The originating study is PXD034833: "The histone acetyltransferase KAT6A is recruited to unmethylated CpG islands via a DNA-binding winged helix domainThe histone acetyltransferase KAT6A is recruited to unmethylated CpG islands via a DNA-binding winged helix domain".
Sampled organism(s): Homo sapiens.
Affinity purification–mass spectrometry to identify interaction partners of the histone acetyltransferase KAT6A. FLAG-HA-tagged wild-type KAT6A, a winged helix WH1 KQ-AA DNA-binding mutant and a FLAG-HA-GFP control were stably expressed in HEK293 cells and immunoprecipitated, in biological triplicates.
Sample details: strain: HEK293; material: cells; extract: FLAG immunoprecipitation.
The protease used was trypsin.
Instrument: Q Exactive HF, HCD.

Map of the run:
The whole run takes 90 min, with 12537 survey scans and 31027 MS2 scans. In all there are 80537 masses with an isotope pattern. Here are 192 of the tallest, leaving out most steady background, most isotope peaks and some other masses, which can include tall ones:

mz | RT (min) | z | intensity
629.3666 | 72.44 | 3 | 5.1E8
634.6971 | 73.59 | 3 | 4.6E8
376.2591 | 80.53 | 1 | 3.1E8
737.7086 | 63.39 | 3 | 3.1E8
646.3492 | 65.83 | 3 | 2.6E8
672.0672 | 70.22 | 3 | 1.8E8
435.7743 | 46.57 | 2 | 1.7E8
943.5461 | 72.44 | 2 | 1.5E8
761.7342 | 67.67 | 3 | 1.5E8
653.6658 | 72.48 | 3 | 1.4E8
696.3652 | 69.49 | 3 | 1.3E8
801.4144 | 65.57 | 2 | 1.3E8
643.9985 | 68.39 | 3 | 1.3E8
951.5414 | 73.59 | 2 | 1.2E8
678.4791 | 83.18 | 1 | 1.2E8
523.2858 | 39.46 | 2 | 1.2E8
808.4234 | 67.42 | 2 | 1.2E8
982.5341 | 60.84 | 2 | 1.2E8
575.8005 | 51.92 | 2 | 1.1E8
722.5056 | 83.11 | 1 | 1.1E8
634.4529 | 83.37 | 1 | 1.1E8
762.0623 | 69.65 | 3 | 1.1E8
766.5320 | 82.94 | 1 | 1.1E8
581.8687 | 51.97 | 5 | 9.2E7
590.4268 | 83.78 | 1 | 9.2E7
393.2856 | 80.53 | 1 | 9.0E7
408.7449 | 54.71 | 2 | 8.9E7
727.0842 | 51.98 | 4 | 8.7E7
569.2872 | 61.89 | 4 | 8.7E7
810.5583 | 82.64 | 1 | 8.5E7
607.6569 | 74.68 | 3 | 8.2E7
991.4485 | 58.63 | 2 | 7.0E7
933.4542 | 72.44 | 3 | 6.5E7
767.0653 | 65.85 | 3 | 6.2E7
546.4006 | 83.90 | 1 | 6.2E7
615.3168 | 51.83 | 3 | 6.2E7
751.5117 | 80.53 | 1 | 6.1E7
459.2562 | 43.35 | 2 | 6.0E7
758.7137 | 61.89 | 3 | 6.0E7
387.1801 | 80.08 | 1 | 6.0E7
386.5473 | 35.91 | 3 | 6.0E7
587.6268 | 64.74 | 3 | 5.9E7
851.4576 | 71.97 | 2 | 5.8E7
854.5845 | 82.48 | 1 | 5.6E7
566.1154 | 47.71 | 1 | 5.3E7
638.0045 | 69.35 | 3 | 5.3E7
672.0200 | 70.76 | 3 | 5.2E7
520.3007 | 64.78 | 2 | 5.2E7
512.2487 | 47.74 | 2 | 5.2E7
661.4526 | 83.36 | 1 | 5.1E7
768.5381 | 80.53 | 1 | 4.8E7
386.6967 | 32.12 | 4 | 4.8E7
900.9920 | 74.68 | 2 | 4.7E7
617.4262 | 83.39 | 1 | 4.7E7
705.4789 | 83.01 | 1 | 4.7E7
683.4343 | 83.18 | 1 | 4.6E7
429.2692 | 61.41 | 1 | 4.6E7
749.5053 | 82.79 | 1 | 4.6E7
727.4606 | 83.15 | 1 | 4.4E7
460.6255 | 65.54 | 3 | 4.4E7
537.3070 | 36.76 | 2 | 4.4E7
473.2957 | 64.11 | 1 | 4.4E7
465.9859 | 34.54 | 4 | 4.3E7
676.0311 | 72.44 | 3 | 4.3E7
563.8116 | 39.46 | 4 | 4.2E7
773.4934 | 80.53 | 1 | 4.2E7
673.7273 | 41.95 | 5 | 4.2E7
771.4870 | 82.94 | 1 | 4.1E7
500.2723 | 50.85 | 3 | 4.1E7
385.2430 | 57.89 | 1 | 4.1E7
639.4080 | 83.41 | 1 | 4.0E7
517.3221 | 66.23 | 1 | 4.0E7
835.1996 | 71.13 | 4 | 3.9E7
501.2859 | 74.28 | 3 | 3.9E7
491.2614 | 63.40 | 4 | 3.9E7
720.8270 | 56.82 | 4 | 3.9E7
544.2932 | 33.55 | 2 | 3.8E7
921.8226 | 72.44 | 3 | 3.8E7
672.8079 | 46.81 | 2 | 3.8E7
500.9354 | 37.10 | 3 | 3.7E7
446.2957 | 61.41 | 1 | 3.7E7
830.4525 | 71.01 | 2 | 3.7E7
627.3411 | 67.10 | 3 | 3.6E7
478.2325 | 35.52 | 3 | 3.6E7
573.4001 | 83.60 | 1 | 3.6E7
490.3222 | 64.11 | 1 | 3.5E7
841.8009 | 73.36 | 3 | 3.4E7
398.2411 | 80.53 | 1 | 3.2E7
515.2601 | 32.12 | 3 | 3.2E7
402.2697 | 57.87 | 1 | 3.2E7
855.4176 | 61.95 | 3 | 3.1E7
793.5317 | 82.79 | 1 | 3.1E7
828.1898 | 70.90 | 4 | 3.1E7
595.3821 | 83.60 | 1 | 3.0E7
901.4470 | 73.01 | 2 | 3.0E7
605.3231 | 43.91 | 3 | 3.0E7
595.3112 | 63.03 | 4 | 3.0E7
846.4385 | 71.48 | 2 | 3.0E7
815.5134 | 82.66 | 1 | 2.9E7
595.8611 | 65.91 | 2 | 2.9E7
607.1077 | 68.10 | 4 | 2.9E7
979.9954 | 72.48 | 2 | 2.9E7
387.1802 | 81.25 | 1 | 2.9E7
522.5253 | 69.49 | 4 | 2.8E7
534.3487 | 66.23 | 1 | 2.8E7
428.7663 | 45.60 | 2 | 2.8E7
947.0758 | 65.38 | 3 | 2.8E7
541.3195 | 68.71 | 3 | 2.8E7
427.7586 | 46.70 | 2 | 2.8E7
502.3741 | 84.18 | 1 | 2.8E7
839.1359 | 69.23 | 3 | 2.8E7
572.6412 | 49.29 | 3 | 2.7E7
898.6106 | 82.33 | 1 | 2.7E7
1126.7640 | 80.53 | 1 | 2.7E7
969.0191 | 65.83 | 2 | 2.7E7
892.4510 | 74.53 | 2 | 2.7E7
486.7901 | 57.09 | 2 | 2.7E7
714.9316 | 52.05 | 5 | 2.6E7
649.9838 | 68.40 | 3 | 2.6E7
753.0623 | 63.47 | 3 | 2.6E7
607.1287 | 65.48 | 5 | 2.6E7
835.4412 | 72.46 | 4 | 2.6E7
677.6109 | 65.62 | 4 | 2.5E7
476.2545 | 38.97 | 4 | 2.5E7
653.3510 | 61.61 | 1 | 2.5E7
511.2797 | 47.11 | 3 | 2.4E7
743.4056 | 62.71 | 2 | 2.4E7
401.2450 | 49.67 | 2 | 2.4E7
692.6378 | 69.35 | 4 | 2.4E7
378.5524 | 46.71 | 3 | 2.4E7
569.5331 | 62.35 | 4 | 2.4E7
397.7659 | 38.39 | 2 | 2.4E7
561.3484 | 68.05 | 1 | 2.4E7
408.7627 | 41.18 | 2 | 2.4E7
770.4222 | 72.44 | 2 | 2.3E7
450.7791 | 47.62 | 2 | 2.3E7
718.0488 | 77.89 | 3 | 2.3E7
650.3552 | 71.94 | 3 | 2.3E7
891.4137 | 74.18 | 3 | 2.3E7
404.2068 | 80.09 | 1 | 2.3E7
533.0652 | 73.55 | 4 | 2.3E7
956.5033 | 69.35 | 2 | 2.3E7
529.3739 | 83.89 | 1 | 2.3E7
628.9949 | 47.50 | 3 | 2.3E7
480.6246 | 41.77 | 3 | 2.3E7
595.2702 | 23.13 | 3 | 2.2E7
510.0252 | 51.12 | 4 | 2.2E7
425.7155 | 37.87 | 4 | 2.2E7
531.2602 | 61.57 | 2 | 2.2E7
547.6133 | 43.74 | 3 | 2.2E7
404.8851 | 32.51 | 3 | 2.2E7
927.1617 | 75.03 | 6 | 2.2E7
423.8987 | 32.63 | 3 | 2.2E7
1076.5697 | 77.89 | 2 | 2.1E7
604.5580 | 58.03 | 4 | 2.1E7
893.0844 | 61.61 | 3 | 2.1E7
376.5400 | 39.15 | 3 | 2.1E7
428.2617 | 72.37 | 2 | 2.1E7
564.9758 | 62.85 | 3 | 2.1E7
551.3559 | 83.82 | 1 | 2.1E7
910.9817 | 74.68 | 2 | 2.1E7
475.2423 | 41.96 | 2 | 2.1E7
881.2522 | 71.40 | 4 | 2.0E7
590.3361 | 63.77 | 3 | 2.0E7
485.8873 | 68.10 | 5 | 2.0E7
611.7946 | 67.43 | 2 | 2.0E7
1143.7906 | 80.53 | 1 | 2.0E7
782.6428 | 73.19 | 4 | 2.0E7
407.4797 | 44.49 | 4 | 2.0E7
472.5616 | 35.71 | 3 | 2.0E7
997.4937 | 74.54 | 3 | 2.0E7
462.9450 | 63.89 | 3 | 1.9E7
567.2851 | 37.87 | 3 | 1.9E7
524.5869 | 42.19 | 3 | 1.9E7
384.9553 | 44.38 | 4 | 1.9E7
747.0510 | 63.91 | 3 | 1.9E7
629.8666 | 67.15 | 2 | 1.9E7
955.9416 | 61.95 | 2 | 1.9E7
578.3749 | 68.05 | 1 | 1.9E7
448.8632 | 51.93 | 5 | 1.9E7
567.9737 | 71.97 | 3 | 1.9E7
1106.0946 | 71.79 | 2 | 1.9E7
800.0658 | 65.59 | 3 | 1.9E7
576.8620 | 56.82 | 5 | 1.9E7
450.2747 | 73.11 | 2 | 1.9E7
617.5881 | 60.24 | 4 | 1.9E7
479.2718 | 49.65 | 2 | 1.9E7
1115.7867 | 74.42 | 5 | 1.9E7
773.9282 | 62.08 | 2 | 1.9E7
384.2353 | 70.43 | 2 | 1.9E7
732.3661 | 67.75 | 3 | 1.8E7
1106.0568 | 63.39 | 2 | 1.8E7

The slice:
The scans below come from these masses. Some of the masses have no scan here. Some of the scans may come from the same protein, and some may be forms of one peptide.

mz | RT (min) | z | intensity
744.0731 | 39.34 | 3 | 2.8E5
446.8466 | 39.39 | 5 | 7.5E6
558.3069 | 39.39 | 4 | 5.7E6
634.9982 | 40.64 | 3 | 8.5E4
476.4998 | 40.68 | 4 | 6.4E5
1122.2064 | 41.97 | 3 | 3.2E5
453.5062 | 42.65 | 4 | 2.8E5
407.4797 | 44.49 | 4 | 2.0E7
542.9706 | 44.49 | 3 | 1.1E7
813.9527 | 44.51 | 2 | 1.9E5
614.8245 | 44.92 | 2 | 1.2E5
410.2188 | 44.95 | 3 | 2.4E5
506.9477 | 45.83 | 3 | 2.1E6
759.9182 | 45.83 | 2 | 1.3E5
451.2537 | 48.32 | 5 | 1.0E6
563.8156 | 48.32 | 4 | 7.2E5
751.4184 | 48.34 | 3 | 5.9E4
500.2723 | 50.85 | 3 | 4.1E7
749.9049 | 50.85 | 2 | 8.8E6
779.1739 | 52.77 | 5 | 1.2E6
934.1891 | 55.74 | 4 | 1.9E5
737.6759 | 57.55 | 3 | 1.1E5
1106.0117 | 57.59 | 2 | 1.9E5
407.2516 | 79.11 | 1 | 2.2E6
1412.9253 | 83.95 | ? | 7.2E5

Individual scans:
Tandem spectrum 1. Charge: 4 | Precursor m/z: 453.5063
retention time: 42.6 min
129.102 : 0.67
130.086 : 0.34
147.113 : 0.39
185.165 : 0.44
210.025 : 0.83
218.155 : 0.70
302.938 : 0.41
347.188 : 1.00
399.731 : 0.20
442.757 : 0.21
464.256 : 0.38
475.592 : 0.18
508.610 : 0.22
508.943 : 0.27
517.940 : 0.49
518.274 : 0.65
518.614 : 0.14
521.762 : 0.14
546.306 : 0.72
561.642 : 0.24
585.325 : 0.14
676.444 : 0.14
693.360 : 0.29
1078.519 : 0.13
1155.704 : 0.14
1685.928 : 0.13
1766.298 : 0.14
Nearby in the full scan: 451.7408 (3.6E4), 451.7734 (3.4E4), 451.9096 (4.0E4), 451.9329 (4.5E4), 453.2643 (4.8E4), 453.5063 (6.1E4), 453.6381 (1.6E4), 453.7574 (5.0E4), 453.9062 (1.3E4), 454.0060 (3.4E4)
Best candidate: RRLSEGVEPWRGQLK (confidence 90%)
What each peak is: 147.113 [y1]; 442.757 [y7++]; 585.325 [y10++]; 693.360 [y12++]; 399.731 [b7++]; 464.256 [b8++]; 517.940 [b13+++]; 129.102 [y1-H2O]; 130.086 [y1-NH3]; 518.274 [b13+++ iso1]

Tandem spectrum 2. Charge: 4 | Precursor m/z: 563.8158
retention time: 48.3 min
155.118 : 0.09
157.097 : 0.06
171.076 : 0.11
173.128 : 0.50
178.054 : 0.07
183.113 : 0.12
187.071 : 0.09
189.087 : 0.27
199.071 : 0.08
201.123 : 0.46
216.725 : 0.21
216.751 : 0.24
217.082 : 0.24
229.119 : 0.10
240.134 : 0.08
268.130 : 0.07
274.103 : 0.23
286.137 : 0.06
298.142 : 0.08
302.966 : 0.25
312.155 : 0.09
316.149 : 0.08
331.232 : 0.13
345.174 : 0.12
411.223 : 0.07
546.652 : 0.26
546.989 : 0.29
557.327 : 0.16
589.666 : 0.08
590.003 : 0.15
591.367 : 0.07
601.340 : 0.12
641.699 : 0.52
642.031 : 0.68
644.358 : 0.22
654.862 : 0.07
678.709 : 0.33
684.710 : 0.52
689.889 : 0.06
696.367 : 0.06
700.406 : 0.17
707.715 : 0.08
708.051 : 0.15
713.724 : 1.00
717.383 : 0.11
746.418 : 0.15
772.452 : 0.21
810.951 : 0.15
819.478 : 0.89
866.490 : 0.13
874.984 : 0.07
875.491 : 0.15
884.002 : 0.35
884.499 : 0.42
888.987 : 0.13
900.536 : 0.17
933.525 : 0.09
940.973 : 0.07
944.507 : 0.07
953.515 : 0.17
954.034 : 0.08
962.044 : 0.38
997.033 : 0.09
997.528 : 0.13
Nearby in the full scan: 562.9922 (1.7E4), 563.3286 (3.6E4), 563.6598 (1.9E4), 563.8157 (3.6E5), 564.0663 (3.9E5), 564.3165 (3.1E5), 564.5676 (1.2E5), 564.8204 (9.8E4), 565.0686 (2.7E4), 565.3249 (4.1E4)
Best candidate: LSEGVEPWRGQLKKSPEALK (confidence 99%)
What each peak is: 331.232 [y3]; 557.327 [y5]; 644.358 [y6]; 772.452 [y7]; 900.536 [y8]; 819.478 [y14++]; 546.652 [y14+++]; 884.002 [y15++]; 589.666 [y15+++]; 933.525 [y16++]; 962.044 [y17++]; 641.699 [y17+++]; 684.710 [y18+++]; 713.724 [y19+++]; 201.123 [b2]; 997.033 [b18++]; 810.951 [y14-NH3++]; 874.984 [y15-H2O++]; 875.491 [y15-NH3++]; 953.515 [y17-NH3++]; 183.113 [b2-H2O]; 312.155 [b3-H2O]; 173.128 [a2]; 157.097 [internal GV]; 187.071 [internal EG]; 189.087 [internal SE-CO]; 199.071 [internal SE-H2O]; 217.082 [internal SE]; 229.119 [internal VE]; 268.130 [internal EGV-H2O]; 274.103 [internal SEG]; 286.137 [internal EGV]; 411.223 [internal PEAL]; 546.989 [y14+++ iso1]; 590.003 [y15+++ iso1]; 642.031 [y17+++ iso1]; 884.499 [y15++ iso1]; 997.528 [b18++ iso1]

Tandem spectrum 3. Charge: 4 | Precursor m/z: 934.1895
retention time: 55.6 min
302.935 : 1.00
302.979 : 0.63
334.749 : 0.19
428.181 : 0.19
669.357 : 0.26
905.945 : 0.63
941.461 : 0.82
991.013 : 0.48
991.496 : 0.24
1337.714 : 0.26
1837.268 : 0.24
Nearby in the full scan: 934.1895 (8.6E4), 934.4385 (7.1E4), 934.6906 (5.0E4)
Best candidate: SEATQEQYTESEEQLVASEEQPSQDGKPDLPKR (confidence 60%)
What each peak is: 1337.714 [y12]; 669.357 [y12++]; 905.945 [y16++]; 941.461 [y17++]; 991.013 [y18++]

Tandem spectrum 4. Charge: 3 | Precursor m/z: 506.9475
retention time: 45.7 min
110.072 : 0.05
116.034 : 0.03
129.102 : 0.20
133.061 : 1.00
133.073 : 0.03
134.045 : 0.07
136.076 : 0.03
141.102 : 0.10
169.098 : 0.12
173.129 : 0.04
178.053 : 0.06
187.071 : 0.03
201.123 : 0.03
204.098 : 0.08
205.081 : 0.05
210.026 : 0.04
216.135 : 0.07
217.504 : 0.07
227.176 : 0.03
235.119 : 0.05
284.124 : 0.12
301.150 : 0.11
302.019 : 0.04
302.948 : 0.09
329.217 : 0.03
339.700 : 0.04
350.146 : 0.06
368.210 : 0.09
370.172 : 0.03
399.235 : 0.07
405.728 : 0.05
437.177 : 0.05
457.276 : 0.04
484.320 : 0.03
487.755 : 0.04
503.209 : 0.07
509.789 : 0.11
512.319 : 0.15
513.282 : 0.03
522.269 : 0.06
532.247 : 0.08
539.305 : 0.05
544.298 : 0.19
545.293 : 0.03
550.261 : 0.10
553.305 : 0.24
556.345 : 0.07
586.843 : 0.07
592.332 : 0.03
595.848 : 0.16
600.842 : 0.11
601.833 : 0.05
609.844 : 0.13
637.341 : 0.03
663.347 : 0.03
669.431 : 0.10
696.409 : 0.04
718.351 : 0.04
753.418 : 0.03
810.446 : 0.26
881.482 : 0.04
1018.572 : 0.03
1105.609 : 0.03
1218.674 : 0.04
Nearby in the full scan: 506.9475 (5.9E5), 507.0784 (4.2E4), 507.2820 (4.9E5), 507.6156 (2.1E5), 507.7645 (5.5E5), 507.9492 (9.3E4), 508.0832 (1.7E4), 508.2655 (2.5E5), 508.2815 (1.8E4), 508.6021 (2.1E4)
Best candidate: LSKQVLPHDSLPAN (confidence 99%)
What each peak is: 133.061 [y1]; 204.098 [y2]; 301.150 [y3]; 201.123 [b2]; 329.217 [b3]; 457.276 [b4]; 556.345 [b5]; 669.431 [b6]; 1018.572 [b9]; 509.789 [b9++]; 1105.609 [b10]; 553.305 [b10++]; 1218.674 [b11]; 609.844 [b11++]; 116.034 [y1-NH3]; 187.071 [y2-NH3]; 284.124 [y3-NH3]; 544.298 [b10-H2O++]; 600.842 [b11-H2O++]; 173.129 [a2]; 141.102 [internal PA-CO]; 169.098 [internal PA]; 216.135 [internal SK]; 235.119 [internal PH]; 350.146 [internal PHD]; 437.177 [internal PHDS]; 550.261 [internal PHDSL]; 110.072 [imm(H)]

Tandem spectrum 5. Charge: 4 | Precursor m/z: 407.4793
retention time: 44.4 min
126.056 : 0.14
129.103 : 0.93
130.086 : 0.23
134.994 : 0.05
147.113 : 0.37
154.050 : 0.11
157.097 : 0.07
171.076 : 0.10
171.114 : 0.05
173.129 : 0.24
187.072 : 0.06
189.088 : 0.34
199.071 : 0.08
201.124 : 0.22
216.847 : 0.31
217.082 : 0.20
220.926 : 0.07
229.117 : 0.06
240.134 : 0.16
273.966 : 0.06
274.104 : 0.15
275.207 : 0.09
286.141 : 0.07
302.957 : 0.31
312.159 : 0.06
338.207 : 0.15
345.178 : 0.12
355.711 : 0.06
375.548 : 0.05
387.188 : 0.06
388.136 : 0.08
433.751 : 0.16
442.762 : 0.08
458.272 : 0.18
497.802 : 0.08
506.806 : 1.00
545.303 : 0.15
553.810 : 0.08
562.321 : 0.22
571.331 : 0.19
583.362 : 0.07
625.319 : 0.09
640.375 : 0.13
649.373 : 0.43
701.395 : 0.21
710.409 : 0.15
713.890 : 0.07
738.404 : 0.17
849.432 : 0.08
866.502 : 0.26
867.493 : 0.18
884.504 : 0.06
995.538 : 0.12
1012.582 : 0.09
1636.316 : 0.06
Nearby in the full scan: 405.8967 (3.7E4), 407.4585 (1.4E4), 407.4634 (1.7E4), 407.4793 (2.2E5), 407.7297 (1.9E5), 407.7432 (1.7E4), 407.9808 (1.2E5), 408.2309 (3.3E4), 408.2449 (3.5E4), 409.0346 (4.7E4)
Compared with scan 2, this peptide measures about 625.35 Da lighter. The peaks in common include that scan's b2. Shifted by that mass, divided by the ion's charge: scan 2's y14++ to 506.806 (y8++ here), y14+++ to 338.207 (y8+++ here), y15++ to 571.331 (y9++ here), y17++ to 649.373 (y11++ here).
Best candidate: LSEGVEPWRGQLKK (confidence 99%)
What each peak is: 147.113 [y1]; 275.207 [y2]; 506.806 [y8++]; 338.207 [y8+++]; 571.331 [y9++]; 649.373 [y11++]; 713.890 [y12++]; 201.124 [b2]; 387.188 [b4]; 129.103 [y1-H2O]; 130.086 [y1-NH3]; 562.321 [y9-H2O++]; 312.159 [b3-H2O]; 173.129 [a2]; 274.104 [internal SEG]; 286.141 [internal EGV]; 625.319 [internal PWRGQ]; 738.404 [internal PWRGQL]

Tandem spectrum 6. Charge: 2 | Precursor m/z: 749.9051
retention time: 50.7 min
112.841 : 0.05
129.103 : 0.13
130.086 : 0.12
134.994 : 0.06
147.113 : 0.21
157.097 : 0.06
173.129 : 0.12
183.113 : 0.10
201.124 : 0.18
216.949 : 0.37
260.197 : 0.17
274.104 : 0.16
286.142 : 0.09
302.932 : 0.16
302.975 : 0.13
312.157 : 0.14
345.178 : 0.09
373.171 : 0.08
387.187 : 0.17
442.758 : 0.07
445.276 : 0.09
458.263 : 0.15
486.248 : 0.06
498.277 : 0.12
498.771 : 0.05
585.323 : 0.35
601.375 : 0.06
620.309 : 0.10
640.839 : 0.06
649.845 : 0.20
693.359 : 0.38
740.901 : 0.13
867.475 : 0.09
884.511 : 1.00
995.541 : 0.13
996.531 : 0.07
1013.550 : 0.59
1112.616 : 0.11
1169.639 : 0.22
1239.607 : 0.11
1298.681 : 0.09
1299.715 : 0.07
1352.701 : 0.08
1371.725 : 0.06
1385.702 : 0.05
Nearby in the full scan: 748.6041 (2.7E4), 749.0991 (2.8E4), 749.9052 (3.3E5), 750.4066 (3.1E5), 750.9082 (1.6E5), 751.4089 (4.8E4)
Against scan 5, this peptide measures about 128.09 Da lighter. Recurring here: that scan's b2, b4 and y1. Shifted by that mass, divided by the ion's charge: scan 5's y8++ to 442.758 (y7++ here), y11++ to 585.323 (y10++ here), y12++ to 649.845 (y11++ here).
Best candidate: LSEGVEPWRGQLK (confidence 99%)
What each peak is: 147.113 [y1]; 260.197 [y2]; 445.276 [y4]; 601.375 [y5]; 884.511 [y7]; 442.758 [y7++]; 1013.550 [y8]; 1112.616 [y9]; 1169.639 [y10]; 585.323 [y10++]; 1298.681 [y11]; 649.845 [y11++]; 1385.702 [y12]; 693.359 [y12++]; 201.124 [b2]; 387.187 [b4]; 486.248 [b5]; 1239.607 [b11]; 620.309 [b11++]; 1352.701 [b12]; 129.103 [y1-H2O]; 130.086 [y1-NH3]; 867.475 [y7-NH3]; 995.541 [y8-H2O]; 996.531 [y8-NH3]; 498.277 [y8-H2O++]; 498.771 [y8-NH3++]; 640.839 [y11-H2O++]; 183.113 [b2-H2O]; 312.157 [b3-H2O]; 173.129 [a2]; 458.263 [a5]; 740.901 [parent-H2O++]; 157.097 [internal GV]; 274.104 [internal SEG]; 373.171 [internal SEGV]

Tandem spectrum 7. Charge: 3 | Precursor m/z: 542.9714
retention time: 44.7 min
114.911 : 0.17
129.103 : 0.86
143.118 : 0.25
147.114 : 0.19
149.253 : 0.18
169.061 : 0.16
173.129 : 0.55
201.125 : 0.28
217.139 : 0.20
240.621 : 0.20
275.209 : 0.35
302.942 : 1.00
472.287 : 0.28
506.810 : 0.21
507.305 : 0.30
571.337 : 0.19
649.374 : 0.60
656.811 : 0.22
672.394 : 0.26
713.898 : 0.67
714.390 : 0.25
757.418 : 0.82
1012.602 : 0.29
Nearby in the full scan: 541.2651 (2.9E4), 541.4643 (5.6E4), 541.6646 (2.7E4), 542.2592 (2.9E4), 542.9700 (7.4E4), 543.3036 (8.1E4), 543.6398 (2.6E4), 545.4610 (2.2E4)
The same neutral mass as scan 5, at another charge and at about the same time. Shared peaks include that scan's b2, y1, y2, y8++, y9++, y11++ and y12++.
Best candidate: LSEGVEPWRGQLKK (confidence 99%)
What each peak is: 147.114 [y1]; 275.209 [y2]; 1012.602 [y8]; 506.810 [y8++]; 571.337 [y9++]; 649.374 [y11++]; 713.898 [y12++]; 757.418 [y13++]; 201.125 [b2]; 129.103 [y1-H2O]; 173.129 [a2]

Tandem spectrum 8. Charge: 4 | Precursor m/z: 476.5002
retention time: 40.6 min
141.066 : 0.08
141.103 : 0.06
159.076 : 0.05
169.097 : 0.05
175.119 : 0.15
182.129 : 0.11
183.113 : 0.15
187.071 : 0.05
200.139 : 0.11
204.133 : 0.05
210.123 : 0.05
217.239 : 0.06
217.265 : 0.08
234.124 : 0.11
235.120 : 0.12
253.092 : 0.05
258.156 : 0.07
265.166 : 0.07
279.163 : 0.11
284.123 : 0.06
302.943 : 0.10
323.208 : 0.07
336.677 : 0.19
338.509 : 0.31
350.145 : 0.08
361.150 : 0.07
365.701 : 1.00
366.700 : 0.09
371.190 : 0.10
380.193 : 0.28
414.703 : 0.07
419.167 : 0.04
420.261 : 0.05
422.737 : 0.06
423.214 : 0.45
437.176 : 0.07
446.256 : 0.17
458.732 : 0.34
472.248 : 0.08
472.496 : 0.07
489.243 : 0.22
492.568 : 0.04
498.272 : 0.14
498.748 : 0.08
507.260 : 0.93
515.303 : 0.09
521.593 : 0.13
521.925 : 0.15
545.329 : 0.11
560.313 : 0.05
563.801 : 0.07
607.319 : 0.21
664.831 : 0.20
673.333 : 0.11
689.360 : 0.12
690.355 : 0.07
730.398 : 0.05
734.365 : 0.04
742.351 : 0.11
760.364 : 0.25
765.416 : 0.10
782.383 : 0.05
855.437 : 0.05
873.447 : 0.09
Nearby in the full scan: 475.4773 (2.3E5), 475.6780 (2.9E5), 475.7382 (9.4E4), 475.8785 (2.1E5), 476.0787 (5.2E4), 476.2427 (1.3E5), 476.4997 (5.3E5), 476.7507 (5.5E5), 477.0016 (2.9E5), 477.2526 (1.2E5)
Best candidate: QVLPHDSLPAN(+0.98)SQPSRR (confidence 98%)
What each peak is: 175.119 [y1]; 515.303 [y4]; 258.156 [y4++]; 730.398 [y6]; 365.701 [y6++]; 423.214 [y7++]; 458.732 [y8++]; 507.260 [y9++]; 338.509 [y9+++]; 563.801 [y10++]; 607.319 [y11++]; 664.831 [y12++]; 489.243 [y13+++]; 521.593 [y14+++]; 690.355 [b6]; 414.703 [y7-NH3++]; 498.748 [y9-NH3++]; 210.123 [b2-H2O]; 323.208 [b3-H2O]; 420.261 [b4-H2O]; 279.163 [b5-H2O++]; 673.333 [b6-NH3]; 336.677 [b6-H2O++]; 760.364 [b7-NH3]; 380.193 [b7-H2O++]; 873.447 [b8-NH3]; 734.365 [b14-H2O++]; 200.139 [a2]; 472.248 [parent-NH3++++]; 141.103 [internal PA-CO]; 159.076 [internal AN(+0.98)-CO]; 169.097 [internal PA]; 187.071 [internal AN(+0.98)]; 235.120 [internal PH]; 253.092 [internal HD]; 284.123 [internal PAN(+0.98)]; 350.145 [internal PHD]; 437.176 [internal PHDS]; 472.496 [parent-NH3++++ iso1]; 521.925 [y14+++ iso1]

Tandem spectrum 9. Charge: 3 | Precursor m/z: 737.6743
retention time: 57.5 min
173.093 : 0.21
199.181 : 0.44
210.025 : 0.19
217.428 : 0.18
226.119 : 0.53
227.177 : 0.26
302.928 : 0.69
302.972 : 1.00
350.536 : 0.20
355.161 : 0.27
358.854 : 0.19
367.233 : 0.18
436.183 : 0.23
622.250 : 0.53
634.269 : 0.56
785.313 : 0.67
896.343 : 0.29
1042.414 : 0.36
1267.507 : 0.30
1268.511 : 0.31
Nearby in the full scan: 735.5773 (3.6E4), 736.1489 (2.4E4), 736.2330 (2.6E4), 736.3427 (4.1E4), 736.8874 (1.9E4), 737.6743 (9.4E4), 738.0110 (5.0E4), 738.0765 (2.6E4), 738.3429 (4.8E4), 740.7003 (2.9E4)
Best candidate: LLLEETSSAPQEQYGECGEK (confidence 90%)
What each peak is: 436.183 [y4]; 622.250 [y6]; 785.313 [y7]; 1042.414 [y9]; 1267.507 [y11]; 634.269 [y11++]; 227.177 [b2]; 896.343 [y8-NH3]; 199.181 [a2]; 226.119 [internal PQ]; 355.161 [internal PQE]; 1268.511 [y11 iso1]

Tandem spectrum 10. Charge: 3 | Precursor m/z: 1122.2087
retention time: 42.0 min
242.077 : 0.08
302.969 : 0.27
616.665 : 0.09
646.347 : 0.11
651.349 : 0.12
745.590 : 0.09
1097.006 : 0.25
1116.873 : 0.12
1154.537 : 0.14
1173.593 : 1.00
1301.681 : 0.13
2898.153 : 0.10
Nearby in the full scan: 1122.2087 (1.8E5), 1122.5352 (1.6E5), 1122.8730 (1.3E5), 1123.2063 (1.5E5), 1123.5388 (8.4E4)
Best candidate: SVSHENKEQDSYSVESEKKPEVMAPVSSTR (confidence 60%)
What each peak is: 646.347 [y6]; 1173.593 [y11]; 1301.681 [y12]; 651.349 [y12++]; 1154.537 [y21-H2O++]

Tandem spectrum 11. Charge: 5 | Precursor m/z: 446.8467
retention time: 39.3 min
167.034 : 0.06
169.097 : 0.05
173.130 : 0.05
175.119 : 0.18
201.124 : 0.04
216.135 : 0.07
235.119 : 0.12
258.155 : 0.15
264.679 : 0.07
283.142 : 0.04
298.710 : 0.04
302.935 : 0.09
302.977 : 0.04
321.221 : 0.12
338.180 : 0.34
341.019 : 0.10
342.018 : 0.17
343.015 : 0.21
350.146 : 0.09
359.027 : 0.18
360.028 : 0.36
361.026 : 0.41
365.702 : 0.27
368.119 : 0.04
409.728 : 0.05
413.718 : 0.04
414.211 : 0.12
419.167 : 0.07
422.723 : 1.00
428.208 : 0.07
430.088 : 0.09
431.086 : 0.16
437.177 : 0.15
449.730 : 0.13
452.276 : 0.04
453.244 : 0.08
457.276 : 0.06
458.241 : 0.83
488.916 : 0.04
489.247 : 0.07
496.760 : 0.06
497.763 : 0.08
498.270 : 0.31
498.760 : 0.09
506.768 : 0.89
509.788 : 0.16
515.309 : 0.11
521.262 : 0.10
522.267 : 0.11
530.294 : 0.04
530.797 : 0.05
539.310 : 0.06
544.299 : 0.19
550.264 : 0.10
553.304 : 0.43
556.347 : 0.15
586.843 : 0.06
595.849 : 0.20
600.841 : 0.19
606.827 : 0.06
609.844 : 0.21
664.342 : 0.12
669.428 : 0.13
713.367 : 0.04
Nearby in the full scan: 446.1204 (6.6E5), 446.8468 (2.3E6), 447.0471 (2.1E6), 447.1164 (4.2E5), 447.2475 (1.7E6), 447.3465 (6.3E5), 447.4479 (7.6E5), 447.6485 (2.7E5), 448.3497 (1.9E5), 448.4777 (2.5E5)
Against scan 4, this peptide measures about 711.38 Da heavier. The peaks in common include scan 4's b2, b4, b5, b6, b9++, b10++ and b11++.
Best candidate: LSKQVLPHDSLPANSQPSRR (confidence 99%)
What each peak is: 175.119 [y1]; 515.309 [y4]; 258.155 [y4++]; 365.702 [y6++]; 422.723 [y7++]; 458.241 [y8++]; 506.768 [y9++]; 338.180 [y9+++]; 606.827 [y11++]; 664.342 [y12++]; 488.916 [y13+++]; 521.262 [y14+++]; 201.124 [b2]; 457.276 [b4]; 556.347 [b5]; 669.428 [b6]; 452.276 [b8++]; 509.788 [b9++]; 553.304 [b10++]; 609.844 [b11++]; 713.367 [y6-NH3]; 413.718 [y7-H2O++]; 414.211 [y7-NH3++]; 449.730 [y8-NH3++]; 497.763 [y9-H2O++]; 544.299 [b10-H2O++]; 600.841 [b11-H2O++]; 173.130 [a2]; 169.097 [internal PA]; 216.135 [internal SK]; 235.119 [internal PH]; 283.142 [internal PAN]; 350.146 [internal PHD]; 437.177 [internal PHDS]; 550.264 [internal PHDSL]

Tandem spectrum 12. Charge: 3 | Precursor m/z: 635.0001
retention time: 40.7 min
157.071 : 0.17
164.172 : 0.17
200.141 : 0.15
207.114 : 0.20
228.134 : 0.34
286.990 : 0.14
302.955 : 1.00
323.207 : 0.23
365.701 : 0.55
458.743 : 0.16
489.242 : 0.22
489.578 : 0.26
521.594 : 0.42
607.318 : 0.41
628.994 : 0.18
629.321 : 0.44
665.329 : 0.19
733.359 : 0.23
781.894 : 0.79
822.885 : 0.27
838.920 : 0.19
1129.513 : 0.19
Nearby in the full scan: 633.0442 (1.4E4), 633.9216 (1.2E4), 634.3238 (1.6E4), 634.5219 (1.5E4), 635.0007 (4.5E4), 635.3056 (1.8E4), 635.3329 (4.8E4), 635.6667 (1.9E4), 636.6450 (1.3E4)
The same neutral mass as scan 8, at another charge and at about the same time. The peaks in common include scan 8's y6++, y11++ and y14+++.
Best candidate: QVLPHDSLPAN(+0.98)SQPSRR (confidence 85%)
What each peak is: 365.701 [y6++]; 607.318 [y11++]; 733.359 [y13++]; 521.594 [y14+++]; 228.134 [b2]; 323.207 [b3-H2O]; 200.141 [a2]; 628.994 [parent-H2O+++]; 629.321 [parent-NH3+++]

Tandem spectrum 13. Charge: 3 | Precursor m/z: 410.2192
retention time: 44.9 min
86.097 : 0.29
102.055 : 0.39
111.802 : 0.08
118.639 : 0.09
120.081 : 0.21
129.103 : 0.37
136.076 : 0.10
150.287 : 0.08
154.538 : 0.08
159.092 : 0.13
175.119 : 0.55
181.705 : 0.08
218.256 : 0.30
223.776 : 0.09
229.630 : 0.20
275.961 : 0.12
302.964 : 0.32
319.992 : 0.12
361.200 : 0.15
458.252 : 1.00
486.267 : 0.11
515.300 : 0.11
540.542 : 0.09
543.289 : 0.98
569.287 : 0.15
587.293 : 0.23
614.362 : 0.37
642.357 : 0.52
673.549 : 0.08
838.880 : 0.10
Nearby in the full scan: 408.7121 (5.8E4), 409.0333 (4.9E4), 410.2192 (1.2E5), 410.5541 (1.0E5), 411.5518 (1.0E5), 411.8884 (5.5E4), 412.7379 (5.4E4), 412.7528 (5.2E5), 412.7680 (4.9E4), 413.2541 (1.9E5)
Best candidate: RLSEGVEPWR (confidence 99%)
What each peak is: 175.119 [y1]; 361.200 [y2]; 458.252 [y3]; 229.630 [y3++]; 587.293 [y4]; 486.267 [b4]; 543.289 [b5]; 642.357 [b6]; 569.287 [y4-H2O]; 614.362 [a6]; 86.097 [imm(L/I)]; 102.055 [imm(E)]; 159.092 [imm(W)]

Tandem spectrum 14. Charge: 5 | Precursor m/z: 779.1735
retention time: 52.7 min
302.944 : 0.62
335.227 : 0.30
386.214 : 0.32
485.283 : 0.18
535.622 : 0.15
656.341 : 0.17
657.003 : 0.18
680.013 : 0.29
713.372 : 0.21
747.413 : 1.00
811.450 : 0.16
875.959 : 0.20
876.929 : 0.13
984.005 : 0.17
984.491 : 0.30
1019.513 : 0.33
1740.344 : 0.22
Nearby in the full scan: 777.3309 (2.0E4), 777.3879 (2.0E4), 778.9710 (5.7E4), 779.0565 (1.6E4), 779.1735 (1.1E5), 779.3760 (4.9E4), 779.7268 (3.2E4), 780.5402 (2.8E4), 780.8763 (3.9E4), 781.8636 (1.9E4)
Best candidate: SEATQEQYTESEEQLVASEEQPSQDGKPDLPKRR at M+2 (confidence 55%)
What each peak is: 335.227 [y5++]; 747.413 [y13++]; 811.450 [y14++]; 875.959 [y15++]; 984.005 [y17++]; 656.341 [y17+++]; 1019.513 [y18++]; 680.013 [y18+++]

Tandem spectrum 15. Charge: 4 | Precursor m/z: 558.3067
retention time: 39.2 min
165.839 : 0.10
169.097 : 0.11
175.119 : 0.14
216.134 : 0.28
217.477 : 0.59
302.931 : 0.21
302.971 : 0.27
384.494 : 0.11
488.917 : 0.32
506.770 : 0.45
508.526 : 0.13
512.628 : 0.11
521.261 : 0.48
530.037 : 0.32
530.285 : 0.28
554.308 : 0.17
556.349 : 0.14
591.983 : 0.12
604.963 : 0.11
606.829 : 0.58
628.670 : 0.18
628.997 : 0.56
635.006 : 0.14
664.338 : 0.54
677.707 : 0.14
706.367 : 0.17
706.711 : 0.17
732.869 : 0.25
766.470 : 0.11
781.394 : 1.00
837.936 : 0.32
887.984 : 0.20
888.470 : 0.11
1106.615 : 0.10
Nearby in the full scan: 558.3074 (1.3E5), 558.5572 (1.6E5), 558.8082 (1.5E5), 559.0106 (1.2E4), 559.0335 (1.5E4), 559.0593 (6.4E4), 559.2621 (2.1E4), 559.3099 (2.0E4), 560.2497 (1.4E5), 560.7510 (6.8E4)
The same neutral mass as scan 11, at another charge and at about the same time. The peaks in common include that scan's b5, y1, y9++, y11++, y12++, y13+++ and y14+++.
Best candidate: LSKQVLPHDSLPANSQPSRR (confidence 90%)
What each peak is: 175.119 [y1]; 506.770 [y9++]; 606.829 [y11++]; 664.338 [y12++]; 732.869 [y13++]; 488.917 [y13+++]; 781.394 [y14++]; 521.261 [y14+++]; 837.936 [y15++]; 591.983 [y16+++]; 706.367 [y19+++]; 530.037 [y19++++]; 556.349 [b5]; 766.470 [b7]; 554.308 [y10-H2O++]; 169.097 [internal PA]; 216.134 [internal SK]; 530.285 [y19++++ iso1]

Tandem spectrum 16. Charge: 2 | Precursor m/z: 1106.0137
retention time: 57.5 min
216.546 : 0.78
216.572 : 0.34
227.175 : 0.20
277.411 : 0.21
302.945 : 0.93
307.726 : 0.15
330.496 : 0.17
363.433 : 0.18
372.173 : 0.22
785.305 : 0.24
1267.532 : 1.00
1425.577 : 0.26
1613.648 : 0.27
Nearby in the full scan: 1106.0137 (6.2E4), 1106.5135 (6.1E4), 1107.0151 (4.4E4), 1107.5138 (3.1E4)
The same neutral mass as scan 9, at another charge and at about the same time. Recurring here: that scan's b2, y7 and y11.
Best candidate: LLLEETSSAPQEQYGECGEK (confidence 90%)
What each peak is: 785.305 [y7]; 1267.532 [y11]; 1425.577 [y13]; 1613.648 [y15]; 227.175 [b2]; 372.173 [internal LEE]

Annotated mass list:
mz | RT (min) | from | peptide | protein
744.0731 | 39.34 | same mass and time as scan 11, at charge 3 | LSKQVLPHDSLPANSQPSRR | KAT6A
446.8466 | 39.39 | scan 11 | LSKQVLPHDSLPANSQPSRR | KAT6A
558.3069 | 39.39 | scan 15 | LSKQVLPHDSLPANSQPSRR | KAT6A
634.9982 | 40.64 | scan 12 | QVLPHDSLPAN(+0.98)SQPSRR | KAT6A
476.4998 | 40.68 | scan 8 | QVLPHDSLPAN(+0.98)SQPSRR | KAT6A
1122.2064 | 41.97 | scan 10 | SVSHENKEQDSYSVESEKKPEVMAPVSSTR (uncertain) | KAT6A, if the peptide is right
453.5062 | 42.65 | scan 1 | RRLSEGVEPWRGQLK | KAT6A
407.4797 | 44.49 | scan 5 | LSEGVEPWRGQLKK | KAT6A
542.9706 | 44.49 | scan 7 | LSEGVEPWRGQLKK | KAT6A
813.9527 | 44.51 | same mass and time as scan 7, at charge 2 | LSEGVEPWRGQLKK | KAT6A
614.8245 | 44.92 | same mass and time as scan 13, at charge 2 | RLSEGVEPWR | KAT6A
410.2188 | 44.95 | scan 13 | RLSEGVEPWR | KAT6A
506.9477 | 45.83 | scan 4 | LSKQVLPHDSLPAN | KAT6A
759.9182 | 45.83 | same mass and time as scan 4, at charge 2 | LSKQVLPHDSLPAN | KAT6A
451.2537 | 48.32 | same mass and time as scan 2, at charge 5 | LSEGVEPWRGQLKKSPEALK | KAT6A
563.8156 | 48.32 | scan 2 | LSEGVEPWRGQLKKSPEALK | KAT6A
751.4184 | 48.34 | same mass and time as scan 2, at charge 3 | LSEGVEPWRGQLKKSPEALK | KAT6A
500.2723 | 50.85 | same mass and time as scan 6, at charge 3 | LSEGVEPWRGQLK | KAT6A
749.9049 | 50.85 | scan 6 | LSEGVEPWRGQLK | KAT6A
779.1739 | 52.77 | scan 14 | SEATQEQYTESEEQLVASEEQPSQDGKPDLPKRR at M+2 (uncertain) | KAT6A, if the peptide is right
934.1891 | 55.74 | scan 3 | SEATQEQYTESEEQLVASEEQPSQDGKPDLPKR (uncertain) | KAT6A, if the peptide is right
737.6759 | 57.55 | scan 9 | LLLEETSSAPQEQYGECGEK | KAT6A
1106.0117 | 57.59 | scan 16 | LLLEETSSAPQEQYGECGEK | KAT6A
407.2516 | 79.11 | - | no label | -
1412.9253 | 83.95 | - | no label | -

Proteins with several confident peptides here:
- Scans 1, 2, 4, 5, 6, 7, 8, 9, 11, 12, 13, 15 and 16: 9 peptides of Histone acetyltransferase KAT6A (KAT6A, Q92794). These scans cover residues 846-865, 886-905 and 938-959 of its 2004 residues. Scans 3, 10 and 14 may belong here too.